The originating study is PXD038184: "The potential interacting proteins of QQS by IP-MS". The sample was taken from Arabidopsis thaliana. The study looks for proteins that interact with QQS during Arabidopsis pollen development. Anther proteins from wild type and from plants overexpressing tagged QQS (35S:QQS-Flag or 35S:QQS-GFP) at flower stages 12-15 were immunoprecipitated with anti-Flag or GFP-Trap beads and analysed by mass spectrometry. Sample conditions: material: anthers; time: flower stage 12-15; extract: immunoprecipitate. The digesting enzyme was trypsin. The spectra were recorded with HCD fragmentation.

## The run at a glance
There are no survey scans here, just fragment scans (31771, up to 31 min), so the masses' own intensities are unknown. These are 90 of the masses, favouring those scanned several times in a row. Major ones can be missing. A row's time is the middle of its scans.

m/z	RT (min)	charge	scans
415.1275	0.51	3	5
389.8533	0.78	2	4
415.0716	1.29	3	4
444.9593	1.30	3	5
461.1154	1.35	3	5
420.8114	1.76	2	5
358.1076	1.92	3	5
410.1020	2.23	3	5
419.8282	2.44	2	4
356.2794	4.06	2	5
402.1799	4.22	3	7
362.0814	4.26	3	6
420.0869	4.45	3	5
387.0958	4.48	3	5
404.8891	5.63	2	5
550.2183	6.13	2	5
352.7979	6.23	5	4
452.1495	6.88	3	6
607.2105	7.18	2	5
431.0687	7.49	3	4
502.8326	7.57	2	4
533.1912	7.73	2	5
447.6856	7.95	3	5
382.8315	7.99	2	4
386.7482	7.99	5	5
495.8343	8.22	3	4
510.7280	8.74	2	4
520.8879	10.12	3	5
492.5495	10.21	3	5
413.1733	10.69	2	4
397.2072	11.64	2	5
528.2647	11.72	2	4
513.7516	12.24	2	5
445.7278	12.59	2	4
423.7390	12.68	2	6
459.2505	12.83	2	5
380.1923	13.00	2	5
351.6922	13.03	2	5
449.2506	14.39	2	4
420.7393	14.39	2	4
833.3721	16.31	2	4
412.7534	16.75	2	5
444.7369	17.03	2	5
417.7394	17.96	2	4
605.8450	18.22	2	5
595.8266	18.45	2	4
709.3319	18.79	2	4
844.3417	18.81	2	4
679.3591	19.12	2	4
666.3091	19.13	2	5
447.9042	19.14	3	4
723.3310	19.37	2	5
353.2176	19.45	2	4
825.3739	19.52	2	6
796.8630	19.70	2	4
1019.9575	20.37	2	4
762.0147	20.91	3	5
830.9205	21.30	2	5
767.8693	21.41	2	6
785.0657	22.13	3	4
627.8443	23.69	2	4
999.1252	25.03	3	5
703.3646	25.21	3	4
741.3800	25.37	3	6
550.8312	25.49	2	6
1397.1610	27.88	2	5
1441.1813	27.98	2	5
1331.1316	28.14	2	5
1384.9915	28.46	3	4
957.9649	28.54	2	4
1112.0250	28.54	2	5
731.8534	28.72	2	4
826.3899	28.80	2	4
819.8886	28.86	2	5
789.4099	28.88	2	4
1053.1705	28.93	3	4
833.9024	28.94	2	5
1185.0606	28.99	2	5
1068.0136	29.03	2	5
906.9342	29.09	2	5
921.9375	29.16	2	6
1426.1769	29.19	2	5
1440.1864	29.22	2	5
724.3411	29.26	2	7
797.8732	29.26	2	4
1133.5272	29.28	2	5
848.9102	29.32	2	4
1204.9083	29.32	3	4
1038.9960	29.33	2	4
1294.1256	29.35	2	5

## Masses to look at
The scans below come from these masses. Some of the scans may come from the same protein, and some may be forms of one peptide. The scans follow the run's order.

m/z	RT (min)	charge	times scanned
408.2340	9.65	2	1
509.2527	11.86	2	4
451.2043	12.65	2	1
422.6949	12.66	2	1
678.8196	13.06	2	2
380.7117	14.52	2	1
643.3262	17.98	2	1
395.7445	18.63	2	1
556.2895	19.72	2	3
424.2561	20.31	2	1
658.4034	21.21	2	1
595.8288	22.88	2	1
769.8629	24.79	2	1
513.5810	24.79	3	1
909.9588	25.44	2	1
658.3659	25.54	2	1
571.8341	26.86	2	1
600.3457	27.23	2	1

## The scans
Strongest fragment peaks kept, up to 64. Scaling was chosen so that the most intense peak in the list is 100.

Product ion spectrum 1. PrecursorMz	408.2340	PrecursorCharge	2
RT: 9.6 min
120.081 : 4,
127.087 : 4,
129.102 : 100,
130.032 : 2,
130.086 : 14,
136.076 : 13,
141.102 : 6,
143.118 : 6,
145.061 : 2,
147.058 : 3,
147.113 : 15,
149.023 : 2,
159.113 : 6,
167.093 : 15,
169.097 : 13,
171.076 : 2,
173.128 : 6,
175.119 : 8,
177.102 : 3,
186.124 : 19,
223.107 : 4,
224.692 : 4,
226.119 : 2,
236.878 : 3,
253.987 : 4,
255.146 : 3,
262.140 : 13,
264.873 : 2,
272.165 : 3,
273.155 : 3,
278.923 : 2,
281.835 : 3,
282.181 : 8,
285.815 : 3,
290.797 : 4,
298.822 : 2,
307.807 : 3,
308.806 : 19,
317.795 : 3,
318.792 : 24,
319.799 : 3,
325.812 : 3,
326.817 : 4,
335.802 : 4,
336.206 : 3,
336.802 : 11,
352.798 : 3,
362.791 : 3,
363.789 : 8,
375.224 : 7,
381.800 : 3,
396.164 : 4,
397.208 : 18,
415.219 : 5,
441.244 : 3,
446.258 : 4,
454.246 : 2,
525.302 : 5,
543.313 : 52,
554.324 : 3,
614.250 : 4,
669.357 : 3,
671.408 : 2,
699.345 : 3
Interpretation: SGKPALDK, 0.99
Fragment assignments: y1-H2O at 129.102, y5 at 543.313, internal-PALD at 397.208, y1 at 147.113, y1-NH3 at 130.086, y2 at 262.140, internal-PAL at 282.181, y3 at 375.224, y5-H2O at 525.302, y4 at 446.258, b7 at 669.357, b6 at 554.324, b3 at 273.155, b5 at 441.244, b3-H2O at 255.146, y6²⁺ at 336.206, b2 at 145.061, y6 at 671.408

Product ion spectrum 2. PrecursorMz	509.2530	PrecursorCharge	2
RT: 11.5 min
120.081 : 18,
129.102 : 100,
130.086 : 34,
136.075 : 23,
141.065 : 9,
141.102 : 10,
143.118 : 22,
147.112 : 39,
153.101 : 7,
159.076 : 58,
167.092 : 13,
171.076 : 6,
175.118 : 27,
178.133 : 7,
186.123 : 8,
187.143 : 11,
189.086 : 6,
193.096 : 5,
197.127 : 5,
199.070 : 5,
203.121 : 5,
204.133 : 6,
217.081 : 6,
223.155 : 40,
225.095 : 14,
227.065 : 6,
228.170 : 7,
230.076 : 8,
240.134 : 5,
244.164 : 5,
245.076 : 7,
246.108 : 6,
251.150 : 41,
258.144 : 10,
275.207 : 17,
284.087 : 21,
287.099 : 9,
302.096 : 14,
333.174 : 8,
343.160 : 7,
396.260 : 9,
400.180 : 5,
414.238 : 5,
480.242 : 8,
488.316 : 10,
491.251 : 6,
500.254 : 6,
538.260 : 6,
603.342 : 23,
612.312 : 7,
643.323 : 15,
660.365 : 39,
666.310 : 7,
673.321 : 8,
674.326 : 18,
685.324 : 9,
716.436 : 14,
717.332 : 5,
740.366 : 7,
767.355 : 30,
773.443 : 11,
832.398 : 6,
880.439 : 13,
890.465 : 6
Interpretation: HLTGEFE(cam)K, 0.75; or something unlisted, 0.25
Fragment assignments: y1-H2O at 129.102, b2 at 251.150, a2 at 223.155, y1 at 147.112, y1-NH3 at 130.086, y6 at 767.355, imm. F at 120.081, y7 at 880.439, b6 at 685.324, y2 at 333.174, y3 at 480.242, y5 at 666.310, b5 at 538.260

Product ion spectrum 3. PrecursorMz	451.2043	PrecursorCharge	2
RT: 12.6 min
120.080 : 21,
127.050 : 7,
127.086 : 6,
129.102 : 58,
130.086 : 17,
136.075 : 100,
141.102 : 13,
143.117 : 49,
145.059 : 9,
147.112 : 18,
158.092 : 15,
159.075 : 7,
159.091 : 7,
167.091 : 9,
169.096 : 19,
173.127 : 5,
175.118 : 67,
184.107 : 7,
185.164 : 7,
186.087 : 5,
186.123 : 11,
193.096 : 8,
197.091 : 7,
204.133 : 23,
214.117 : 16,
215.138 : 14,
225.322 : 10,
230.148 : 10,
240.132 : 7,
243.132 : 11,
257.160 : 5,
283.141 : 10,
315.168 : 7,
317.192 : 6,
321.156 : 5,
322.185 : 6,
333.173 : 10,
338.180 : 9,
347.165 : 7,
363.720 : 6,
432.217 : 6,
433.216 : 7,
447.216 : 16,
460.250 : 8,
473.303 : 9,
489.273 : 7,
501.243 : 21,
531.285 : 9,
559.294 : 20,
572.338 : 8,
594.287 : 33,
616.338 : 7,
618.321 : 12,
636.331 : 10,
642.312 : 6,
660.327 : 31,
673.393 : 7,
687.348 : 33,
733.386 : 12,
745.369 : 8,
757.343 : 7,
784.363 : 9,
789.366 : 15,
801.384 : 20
Interpretation: SGYFNE(cam)K, 0.75; or something unlisted, 0.25
Fragment assignments: imm. Y at 136.075, y1-H2O at 129.102, y4 at 594.287, imm. F at 120.080, y1 at 147.112, y1-NH3 at 130.086, y3 at 447.216, y2 at 333.173, b2 at 145.059, y2-H2O at 315.168, b2-H2O at 127.050, y5 at 757.343

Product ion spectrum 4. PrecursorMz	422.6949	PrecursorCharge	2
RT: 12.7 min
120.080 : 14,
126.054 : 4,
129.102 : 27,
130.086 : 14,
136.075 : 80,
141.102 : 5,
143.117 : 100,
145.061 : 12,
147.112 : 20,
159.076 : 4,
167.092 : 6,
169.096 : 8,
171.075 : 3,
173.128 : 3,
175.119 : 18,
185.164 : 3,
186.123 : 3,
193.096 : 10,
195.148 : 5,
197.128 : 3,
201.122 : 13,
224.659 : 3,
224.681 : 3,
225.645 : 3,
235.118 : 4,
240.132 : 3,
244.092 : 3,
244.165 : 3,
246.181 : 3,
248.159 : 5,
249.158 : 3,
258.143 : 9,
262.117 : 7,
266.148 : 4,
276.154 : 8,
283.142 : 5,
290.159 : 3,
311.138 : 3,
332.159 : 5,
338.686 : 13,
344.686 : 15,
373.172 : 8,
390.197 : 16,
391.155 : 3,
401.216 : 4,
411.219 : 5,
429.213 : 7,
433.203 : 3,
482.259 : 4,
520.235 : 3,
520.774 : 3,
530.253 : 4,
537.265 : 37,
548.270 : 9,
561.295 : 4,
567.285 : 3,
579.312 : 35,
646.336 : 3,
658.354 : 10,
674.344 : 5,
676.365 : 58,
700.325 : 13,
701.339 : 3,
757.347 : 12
Interpretation: SGYFNEK, 0.99
Fragment assignments: imm. Y at 136.075, y4 at 537.265, y1-H2O at 129.102, y1 at 147.112, y3 at 390.197, y1-NH3 at 130.086, imm. F at 120.080, y5 at 700.325, y6 at 757.347, b2 at 145.061, y2-H2O at 258.143, y2 at 276.154, y3-NH3 at 373.172, y4-NH3 at 520.235

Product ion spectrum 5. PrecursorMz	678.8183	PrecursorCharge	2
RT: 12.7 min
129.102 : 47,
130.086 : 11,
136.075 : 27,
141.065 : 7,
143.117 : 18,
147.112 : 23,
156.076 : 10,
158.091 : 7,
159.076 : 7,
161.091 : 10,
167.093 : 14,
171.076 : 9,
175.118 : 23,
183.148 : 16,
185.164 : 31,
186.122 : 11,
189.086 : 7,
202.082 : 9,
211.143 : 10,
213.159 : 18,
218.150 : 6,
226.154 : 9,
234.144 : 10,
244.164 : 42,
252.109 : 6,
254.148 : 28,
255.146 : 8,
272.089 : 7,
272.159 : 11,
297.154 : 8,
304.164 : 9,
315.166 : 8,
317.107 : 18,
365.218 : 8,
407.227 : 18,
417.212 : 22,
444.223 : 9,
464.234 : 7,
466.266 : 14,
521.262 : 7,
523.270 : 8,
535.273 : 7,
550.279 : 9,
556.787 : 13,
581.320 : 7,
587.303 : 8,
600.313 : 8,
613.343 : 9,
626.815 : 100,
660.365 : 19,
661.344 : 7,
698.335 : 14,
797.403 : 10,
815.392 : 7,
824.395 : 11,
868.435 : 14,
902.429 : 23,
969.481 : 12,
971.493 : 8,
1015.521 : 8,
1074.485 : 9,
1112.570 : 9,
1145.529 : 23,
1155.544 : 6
Interpretation: (cam)-SGDATAVYASTEK, 0.65; or something unlisted, 0.35
Fragment assignments: y1-H2O at 129.102, imm. Y at 136.075, y1 at 147.112, b3 at 317.107, y8 at 868.435, y6 at 698.335, y9 at 969.481, y1-NH3 at 130.086, y7 at 797.403, b2 at 202.082, y5 at 535.273, y4 at 464.234, y11 at 1155.544

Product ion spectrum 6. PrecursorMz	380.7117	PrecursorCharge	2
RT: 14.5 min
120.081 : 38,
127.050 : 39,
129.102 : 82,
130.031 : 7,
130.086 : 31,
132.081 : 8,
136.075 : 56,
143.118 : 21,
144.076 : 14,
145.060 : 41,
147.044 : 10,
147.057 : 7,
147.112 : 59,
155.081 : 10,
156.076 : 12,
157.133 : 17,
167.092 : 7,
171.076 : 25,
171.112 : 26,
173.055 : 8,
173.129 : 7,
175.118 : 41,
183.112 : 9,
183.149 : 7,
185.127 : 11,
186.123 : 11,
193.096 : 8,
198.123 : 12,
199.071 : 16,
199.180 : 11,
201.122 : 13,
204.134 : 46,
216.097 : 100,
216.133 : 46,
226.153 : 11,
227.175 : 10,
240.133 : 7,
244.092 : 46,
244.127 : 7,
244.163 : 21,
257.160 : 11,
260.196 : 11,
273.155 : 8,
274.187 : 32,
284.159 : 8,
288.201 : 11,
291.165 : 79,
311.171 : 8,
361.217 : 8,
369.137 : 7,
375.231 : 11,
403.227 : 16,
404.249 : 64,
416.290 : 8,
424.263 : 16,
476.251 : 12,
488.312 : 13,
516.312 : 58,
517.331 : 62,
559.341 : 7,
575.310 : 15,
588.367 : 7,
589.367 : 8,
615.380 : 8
Interpretation: (cam)-DAILSGK, 0.80; or D(cam)AILSGK, 0.10
Fragment assignments for the first candidate: a2 at 216.097, y1-H2O at 129.102, y3 at 291.165, y4 at 404.249, y5 at 517.331, y1 at 147.112, y2 at 204.134, b2 at 244.092, a1 at 145.060, y1-NH3 at 130.086, y2-H2O at 186.123, y3-H2O at 273.155, b1 at 173.055, y6 at 588.367

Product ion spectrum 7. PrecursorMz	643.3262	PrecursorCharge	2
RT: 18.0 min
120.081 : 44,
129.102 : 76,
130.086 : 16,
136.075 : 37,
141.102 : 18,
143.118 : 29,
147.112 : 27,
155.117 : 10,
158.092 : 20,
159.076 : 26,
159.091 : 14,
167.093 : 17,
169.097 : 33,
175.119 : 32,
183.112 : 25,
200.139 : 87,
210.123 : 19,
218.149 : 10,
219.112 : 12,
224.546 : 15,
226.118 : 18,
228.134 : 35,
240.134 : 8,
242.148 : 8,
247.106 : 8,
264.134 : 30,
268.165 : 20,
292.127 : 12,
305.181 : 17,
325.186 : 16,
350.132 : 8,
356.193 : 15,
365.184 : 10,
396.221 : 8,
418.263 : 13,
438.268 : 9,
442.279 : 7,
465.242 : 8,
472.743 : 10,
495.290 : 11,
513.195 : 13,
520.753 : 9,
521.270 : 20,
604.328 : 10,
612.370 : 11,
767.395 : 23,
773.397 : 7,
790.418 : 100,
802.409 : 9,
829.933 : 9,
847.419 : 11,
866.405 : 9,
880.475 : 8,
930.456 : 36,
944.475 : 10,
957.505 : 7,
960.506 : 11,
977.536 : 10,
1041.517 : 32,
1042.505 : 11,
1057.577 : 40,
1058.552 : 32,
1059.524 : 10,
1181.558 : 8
Interpretation: NLQYYE(cam)ISAK, 0.90
Fragment assignments: a2 at 200.139, y1-H2O at 129.102, imm. Y at 136.075, y7 at 930.456, b2 at 228.134, y1 at 147.112, y6 at 767.395, b2-H2O at 210.123, y3 at 305.181, y1-NH3 at 130.086, b3 at 356.193, internal-YYE(cam) at 513.195, y4 at 418.263, y2 at 218.149, y5 at 604.328, y8-H2O²⁺ at 520.753

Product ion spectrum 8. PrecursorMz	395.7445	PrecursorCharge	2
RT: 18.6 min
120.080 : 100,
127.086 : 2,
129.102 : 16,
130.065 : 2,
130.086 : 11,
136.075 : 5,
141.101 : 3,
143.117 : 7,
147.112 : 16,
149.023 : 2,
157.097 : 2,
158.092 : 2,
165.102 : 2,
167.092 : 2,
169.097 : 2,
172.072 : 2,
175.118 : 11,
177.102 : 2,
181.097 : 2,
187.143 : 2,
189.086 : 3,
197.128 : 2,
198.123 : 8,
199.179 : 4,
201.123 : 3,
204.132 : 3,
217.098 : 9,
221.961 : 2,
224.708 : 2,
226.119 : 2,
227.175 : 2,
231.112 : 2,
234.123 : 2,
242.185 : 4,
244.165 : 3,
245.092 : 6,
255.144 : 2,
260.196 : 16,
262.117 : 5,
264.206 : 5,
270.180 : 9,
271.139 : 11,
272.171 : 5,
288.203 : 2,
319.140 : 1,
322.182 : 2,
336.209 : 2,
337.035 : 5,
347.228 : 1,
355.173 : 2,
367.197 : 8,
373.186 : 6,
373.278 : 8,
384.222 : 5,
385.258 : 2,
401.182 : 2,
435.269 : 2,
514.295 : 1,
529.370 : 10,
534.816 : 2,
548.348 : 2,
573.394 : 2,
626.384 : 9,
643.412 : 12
Interpretation: FNGVILK, 0.99
Fragment assignments: imm. F at 120.080, y1 at 147.112, y2 at 260.196, y1-H2O at 129.102, y6 at 643.412, internal-NGV at 271.139, y1-NH3 at 130.086, y5 at 529.370, internal-GVI at 270.180, y6-NH3 at 626.384, y3 at 373.278, b2-NH3 at 245.092, b2 at 262.117, internal-NGVI at 384.222, internal-IL-CO at 199.179, y2-H2O at 242.185, internal-IL at 227.175, b4-NH3 at 401.182, a2 at 234.123, internal-GV at 157.097, internal-NG at 172.072, b3 at 319.140

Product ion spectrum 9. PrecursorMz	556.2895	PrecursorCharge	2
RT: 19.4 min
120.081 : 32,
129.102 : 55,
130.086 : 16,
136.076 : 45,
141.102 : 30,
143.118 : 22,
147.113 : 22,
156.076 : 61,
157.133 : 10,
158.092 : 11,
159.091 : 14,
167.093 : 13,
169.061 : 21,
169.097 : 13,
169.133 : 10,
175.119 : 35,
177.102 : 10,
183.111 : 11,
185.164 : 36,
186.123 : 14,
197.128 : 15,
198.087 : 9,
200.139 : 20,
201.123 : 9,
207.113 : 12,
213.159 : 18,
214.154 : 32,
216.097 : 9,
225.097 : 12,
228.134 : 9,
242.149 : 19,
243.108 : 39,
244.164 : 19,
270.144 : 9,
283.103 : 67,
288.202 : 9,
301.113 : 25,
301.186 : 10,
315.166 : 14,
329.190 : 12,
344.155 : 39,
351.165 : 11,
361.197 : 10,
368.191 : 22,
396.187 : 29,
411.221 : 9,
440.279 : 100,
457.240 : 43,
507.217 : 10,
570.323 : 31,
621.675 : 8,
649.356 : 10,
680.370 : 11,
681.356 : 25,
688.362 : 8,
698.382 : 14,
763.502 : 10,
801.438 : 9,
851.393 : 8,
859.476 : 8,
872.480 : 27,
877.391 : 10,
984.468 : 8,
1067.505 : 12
Interpretation: EGNLQILTSH, 0.99
Fragment assignments: b3-H2O at 283.103, y1 at 156.076, y4 at 457.240, y3 at 344.155, y2 at 243.108, y5 at 570.323, b4-H2O at 396.187, b3 at 301.113, y6-NH3 at 681.356, b2-H2O at 169.061, y6 at 698.382, y2-H2O at 225.097, y6-H2O at 680.370

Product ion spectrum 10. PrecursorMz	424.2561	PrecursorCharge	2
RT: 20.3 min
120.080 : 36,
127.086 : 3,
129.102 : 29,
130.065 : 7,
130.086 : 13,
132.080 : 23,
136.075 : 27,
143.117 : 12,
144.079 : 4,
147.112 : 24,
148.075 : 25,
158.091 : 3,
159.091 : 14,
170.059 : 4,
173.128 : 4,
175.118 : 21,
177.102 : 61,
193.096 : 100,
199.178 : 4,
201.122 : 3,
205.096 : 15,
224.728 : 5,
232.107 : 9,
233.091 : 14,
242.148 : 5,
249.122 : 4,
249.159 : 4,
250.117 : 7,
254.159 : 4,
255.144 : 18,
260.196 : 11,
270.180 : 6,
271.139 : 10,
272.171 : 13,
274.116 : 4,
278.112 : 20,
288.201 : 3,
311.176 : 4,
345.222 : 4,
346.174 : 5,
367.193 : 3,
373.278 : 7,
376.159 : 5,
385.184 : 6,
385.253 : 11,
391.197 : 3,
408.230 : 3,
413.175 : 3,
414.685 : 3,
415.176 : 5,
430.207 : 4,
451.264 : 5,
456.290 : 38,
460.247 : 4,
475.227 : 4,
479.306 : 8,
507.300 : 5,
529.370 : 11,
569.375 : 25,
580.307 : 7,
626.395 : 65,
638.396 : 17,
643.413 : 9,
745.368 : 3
Relative to scan 8, the neutral mass is about 57.02 Da heavier. Recurring here: that scan's y1, y2, y3, y5 and y6. Shifted by that mass: that scan's b3 to 376.159.
Interpretation: (cam)-FNGVILK, 0.90
Fragment assignments: y6-NH3 at 626.395, a1 at 177.102, imm. F at 120.080, y1-H2O at 129.102, y1 at 147.112, b1 at 205.096, y1-NH3 at 130.086, y5 at 529.370, y2 at 260.196, internal-NGV at 271.139, y6 at 643.413, y3 at 373.278, internal-GVI at 270.180, b3 at 376.159, b4 at 475.227

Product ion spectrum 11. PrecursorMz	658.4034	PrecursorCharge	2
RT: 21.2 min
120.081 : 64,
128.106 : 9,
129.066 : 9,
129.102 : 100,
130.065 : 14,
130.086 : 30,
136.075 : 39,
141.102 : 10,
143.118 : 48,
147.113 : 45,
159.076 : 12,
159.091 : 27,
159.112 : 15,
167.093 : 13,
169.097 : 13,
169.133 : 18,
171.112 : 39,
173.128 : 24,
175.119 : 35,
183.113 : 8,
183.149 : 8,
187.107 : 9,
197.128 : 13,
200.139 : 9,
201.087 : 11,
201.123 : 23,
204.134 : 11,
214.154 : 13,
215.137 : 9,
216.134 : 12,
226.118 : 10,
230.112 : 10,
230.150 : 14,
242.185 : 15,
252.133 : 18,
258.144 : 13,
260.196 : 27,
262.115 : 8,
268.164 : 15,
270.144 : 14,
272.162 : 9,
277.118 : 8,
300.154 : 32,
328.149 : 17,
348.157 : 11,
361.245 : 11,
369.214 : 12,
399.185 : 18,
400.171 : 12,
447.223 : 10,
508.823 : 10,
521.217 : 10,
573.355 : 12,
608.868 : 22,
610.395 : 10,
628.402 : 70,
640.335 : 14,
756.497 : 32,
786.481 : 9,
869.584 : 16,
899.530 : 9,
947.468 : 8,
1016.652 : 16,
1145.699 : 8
Interpretation: VAEFLKPGITLK, 0.99
Fragment assignments: y1-H2O at 129.102, y6 at 628.402, imm. F at 120.081, a2 at 143.118, y1 at 147.113, b2 at 171.112, b3 at 300.154, y7 at 756.497, y1-NH3 at 130.086, y2 at 260.196, y11²⁺ at 608.868, y8 at 869.584, y9 at 1016.652, y2-H2O at 242.185, internal-PGI at 268.164, internal-IT-H2O at 197.128, internal-PGIT at 369.214, y10²⁺ at 573.355, internal-AE at 201.087, y3 at 361.245, internal-AEF at 348.157, y9²⁺ at 508.823, y6-H2O at 610.395, b4 at 447.223, a3 at 272.162, internal-IT at 215.137, internal-EF at 277.118, y10 at 1145.699

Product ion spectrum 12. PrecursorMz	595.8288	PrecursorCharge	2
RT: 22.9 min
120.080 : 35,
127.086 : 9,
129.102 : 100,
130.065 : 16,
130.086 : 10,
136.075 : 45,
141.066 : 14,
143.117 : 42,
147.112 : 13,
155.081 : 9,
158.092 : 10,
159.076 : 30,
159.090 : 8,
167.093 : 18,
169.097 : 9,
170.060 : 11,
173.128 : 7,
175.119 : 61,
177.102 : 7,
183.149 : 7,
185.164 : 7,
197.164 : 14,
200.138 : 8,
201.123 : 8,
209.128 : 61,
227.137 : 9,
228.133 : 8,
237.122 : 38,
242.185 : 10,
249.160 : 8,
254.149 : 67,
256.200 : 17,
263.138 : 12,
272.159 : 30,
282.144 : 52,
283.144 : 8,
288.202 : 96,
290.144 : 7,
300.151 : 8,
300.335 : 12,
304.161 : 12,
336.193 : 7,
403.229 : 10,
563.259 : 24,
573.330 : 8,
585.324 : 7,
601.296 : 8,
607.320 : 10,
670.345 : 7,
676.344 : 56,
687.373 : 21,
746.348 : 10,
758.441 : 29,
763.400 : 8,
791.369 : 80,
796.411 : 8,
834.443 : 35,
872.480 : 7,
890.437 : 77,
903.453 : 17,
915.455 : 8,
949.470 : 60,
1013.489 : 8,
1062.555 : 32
Interpretation: KLDFNLGDLR, 0.99
Fragment assignments: y2 at 288.202, y1 at 175.119, y8 at 949.470, y7 at 834.443, imm. F at 120.080, y9 at 1062.555, y6 at 687.373, b8 at 903.453, y3 at 403.229, b2 at 242.185, y1-NH3 at 158.092, y5 at 573.330, b5-NH3 at 601.296, y6-NH3 at 670.345

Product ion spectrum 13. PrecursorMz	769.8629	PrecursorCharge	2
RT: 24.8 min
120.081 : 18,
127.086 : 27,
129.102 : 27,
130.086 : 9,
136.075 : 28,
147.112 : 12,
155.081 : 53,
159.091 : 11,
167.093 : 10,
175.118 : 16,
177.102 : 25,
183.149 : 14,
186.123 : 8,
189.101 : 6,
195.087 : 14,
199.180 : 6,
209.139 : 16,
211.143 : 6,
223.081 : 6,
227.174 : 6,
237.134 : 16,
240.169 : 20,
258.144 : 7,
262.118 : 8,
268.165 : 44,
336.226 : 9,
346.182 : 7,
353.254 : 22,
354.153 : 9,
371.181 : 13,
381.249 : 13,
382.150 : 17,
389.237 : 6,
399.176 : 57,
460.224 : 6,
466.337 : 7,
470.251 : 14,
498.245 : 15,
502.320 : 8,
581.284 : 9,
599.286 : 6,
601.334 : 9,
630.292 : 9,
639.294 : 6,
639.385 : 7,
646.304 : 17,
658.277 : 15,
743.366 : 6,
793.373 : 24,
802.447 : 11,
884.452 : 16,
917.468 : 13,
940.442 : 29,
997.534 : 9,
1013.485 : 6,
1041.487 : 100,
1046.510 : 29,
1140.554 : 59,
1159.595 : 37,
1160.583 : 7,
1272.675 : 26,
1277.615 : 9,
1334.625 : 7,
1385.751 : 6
Interpretation: (cam)-FGHVTFFWNGNR, 0.90
Fragment assignments: y8 at 1041.487, y9 at 1140.554, b3 at 399.176, y7 at 940.442, a1 at 177.102, y6 at 793.373, imm. F at 120.081, y5 at 646.304, y1 at 175.118, internal-HV-CO at 209.139, internal-HV at 237.134, b4 at 498.245, a4 at 470.251, internal-GH at 195.087, a3 at 371.181, imm. W at 159.091, internal-GH-CO at 167.093, b5-H2O at 581.284, y10 at 1277.615, b2 at 262.118, y11 at 1334.625, y3 at 346.182, y4 at 460.224, b5 at 599.286

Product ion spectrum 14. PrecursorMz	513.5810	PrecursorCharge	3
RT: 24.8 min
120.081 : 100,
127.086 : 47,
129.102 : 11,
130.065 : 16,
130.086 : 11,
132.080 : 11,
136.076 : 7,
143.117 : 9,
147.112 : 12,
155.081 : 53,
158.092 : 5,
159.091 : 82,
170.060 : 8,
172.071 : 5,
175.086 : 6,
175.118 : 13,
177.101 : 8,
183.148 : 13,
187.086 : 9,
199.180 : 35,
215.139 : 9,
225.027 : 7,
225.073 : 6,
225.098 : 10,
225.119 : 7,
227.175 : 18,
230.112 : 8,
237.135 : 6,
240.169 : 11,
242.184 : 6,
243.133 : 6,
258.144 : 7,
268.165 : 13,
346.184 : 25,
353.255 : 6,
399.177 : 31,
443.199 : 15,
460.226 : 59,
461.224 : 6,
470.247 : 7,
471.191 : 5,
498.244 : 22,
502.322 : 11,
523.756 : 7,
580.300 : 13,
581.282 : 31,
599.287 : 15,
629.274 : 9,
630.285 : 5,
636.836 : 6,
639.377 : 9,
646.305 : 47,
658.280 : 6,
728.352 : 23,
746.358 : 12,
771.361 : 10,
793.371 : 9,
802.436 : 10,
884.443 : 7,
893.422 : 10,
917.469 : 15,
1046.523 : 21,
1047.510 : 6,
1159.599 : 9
Interpretation: FGH(cam)VTFFWNGNR, 0.50; or (cam)-FGHVTFFWNGNR, 0.25; or something unlisted, 0.25
Fragment assignments for the first candidate: imm. F at 120.081, imm. W at 159.091, y4 at 460.226, y5 at 646.305, b5-H2O at 581.282, b3 at 399.177, y3 at 346.184, b6-H2O at 728.352, b4 at 498.244, b5 at 599.287, y4-NH3 at 443.199, y1 at 175.118, b6 at 746.358, b7 at 893.422, b2-H2O at 187.086, y5-NH3 at 629.274, y6 at 793.371, a2 at 177.101, a4 at 470.247, internal-NG at 172.071, y1-NH3 at 158.092

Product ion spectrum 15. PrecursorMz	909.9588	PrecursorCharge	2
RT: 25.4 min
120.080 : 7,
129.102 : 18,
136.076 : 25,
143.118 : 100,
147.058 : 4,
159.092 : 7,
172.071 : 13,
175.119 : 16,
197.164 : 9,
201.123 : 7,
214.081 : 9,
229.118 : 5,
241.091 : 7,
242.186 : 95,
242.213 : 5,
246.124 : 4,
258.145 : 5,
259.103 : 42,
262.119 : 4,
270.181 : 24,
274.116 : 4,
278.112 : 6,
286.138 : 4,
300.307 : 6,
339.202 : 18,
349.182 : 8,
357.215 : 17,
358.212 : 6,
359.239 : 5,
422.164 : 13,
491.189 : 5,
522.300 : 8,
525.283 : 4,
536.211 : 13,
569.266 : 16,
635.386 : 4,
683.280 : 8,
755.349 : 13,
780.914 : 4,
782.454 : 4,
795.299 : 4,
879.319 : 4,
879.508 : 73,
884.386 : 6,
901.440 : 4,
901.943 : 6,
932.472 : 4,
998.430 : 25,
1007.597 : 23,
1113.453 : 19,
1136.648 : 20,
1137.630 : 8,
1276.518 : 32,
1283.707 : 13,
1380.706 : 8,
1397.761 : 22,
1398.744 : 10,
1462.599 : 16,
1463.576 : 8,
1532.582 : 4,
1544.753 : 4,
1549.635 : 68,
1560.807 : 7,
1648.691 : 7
Interpretation: (cam)-SNYNFEKPFLYLAR, 0.70; or something unlisted, 0.30
Fragment assignments: y7 at 879.508, b2 at 259.103, imm. Y at 136.076, y8 at 1007.597, y11 at 1397.761, y9 at 1136.648, y1 at 175.119, y10 at 1283.707, b4 at 536.211, b3 at 422.164, b5 at 683.280, y11-NH3 at 1380.706, y4 at 522.300, y12 at 1560.807, imm. F at 120.080, b2-H2O at 241.091, internal-PFL at 358.212, precursor-NH3²⁺ M+1 at 901.943, y3 at 359.239, precursor-NH3²⁺ at 901.440, y6 at 782.454, y12²⁺ at 780.914, y5 at 635.386, b6-NH3 at 795.299

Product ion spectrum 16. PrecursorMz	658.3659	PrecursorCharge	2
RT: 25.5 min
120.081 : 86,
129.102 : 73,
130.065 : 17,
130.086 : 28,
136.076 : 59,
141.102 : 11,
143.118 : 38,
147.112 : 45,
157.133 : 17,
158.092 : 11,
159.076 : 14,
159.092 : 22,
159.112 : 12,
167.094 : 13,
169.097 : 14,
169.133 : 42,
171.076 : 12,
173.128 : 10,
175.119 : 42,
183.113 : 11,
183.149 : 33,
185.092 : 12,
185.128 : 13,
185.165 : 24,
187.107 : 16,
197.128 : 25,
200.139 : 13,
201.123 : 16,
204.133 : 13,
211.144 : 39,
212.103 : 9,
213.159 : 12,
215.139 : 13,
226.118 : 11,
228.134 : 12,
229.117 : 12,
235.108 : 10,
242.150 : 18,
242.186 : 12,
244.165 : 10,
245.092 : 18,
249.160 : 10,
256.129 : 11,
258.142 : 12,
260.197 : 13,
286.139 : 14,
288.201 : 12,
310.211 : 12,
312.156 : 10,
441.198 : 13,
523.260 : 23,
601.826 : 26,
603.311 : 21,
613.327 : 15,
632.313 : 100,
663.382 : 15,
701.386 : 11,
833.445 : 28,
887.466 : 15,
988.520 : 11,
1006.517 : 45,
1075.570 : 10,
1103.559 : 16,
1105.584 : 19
Interpretation: IPVDEVFQQLK, 0.99
Fragment assignments: imm. F at 120.081, y1-H2O at 129.102, y8 at 1006.517, y1 at 147.112, b2 at 211.144, a2 at 183.149, y1-NH3 at 130.086, y10²⁺ at 601.826, y9 at 1105.584, y5 at 663.382, internal-PVDE at 441.198, y2 at 260.197, b3 at 310.211, y2-H2O at 242.186, internal-PVD at 312.156

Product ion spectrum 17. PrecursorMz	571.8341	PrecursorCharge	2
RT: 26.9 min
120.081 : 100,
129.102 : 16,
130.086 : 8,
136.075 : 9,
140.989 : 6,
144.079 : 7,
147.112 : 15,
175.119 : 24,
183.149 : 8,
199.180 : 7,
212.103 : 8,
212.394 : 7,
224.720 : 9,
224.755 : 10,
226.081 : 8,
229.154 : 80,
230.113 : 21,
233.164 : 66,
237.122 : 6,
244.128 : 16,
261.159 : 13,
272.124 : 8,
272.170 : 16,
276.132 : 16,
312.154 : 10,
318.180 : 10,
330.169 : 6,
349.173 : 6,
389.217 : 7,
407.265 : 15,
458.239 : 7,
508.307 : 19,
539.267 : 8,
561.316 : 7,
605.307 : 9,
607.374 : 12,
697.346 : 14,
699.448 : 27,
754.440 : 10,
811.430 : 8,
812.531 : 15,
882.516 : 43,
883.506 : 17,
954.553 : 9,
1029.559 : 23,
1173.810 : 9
Interpretation: IFGAFVTFLK, 0.99
Fragment assignments: imm. F at 120.081, a2 at 233.164, y8 at 882.516, y9 at 1029.559, y4 at 508.307, y1-H2O at 129.102, internal-FGA at 276.132, y1 at 147.112, y3 at 407.265, b2 at 261.159, y5 at 607.374, b3 at 318.180, y6 at 754.440, y1-NH3 at 130.086, b4 at 389.217

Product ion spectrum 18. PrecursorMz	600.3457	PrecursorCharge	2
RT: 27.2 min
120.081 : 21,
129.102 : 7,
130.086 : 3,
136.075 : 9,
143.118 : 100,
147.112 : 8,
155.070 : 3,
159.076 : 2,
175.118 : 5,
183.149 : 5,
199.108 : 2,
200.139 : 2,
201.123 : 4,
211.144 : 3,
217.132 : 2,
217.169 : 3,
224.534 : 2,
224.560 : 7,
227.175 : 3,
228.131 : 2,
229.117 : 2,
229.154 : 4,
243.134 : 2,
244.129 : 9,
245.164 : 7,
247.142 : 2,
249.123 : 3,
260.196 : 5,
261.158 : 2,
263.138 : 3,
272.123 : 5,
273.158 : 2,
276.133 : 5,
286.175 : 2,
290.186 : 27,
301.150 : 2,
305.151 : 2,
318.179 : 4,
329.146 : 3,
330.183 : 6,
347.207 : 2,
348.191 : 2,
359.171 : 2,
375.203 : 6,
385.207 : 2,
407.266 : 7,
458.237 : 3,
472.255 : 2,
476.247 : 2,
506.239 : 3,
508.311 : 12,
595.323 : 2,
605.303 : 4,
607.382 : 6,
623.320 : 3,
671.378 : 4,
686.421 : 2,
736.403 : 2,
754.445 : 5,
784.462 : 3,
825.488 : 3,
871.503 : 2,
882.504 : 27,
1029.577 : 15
Relative to scan 17, this peptide measures about 57.02 Da heavier. Shared peaks include scan 17's y1, y3, y4, y5, y6, y8 and y9. Shifted by that mass: scan 17's b2 to 318.179, b3 to 375.203.
Interpretation: (cam)-IFGAFVTFLK, 0.85; or something unlisted, 0.15
Fragment assignments: a1 at 143.118, a2 at 290.186, y8 at 882.504, imm. F at 120.081, y9 at 1029.577, y4 at 508.311, y1 at 147.112, y1-H2O at 129.102, y3 at 407.266, b3 at 375.203, y5 at 607.382, internal-FGA at 276.133, y2 at 260.196, y6 at 754.445, internal-VT at 201.123, b2 at 318.179, y1-NH3 at 130.086, y7 at 825.488, internal-TF at 249.123, internal-FVT at 348.191, internal-FL at 261.158, internal-FV at 247.142, a3 at 347.207

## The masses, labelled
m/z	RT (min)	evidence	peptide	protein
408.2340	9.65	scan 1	SGKPALDK	PGM2 (or a close relative)
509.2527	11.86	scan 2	HLTGEFE(cam)K (uncertain)	hypothetical protein (A0A7G2FBV7) (or a close relative), if the peptide is right
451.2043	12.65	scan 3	SGYFNE(cam)K (uncertain)	PGM2 (or a close relative), if the peptide is right
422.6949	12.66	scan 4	SGYFNEK	PGM2 (or a close relative)
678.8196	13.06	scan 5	(cam)-SGDATAVYASTEK (uncertain)	UGE1, if the peptide is right
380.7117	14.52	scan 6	(cam)-DAILSGK (site uncertain)	PGM2 (or a close relative)
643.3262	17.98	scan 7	NLQYYE(cam)ISAK	hypothetical protein (A0A7G2FBV7) (or a close relative)
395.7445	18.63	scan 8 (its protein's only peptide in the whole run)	FNGVILK	RPL18B (rests on one peptide)
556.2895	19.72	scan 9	EGNLQILTSH	PGM2
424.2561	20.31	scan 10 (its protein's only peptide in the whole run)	(cam)-FNGVILK	RPL18B (rests on one peptide)
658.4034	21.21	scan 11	VAEFLKPGITLK	VLN2
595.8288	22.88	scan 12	KLDFNLGDLR	UGE1
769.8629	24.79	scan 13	(cam)-FGHVTFFWNGNR	PGM2 (or a close relative)
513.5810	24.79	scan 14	FGH(cam)VTFFWNGNR (only a guess)	PGM2 (or a close relative), if the peptide is right
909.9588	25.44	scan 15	(cam)-SNYNFEKPFLYLAR (uncertain)	hypothetical protein (A0A7G2FBV7) (or a close relative), if the peptide is right
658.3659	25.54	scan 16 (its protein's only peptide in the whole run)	IPVDEVFQQLK	AHA6 (rests on one peptide)
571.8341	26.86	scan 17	IFGAFVTFLK	DHAR2
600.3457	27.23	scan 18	(cam)-IFGAFVTFLK	DHAR2

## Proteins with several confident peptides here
- Scans 1, 4, 6, 9 and 13: 5 peptides of Probable 2,3-bisphosphoglycerate-independent phosphoglycerate mutase 2 (PGM2, Q9M9K1). These scans cover residues 363-381, 413-419 and 485-502 of its 560 residues. 4 of the peptides could also come from a close relative. Scans 3 and 14 may belong here too.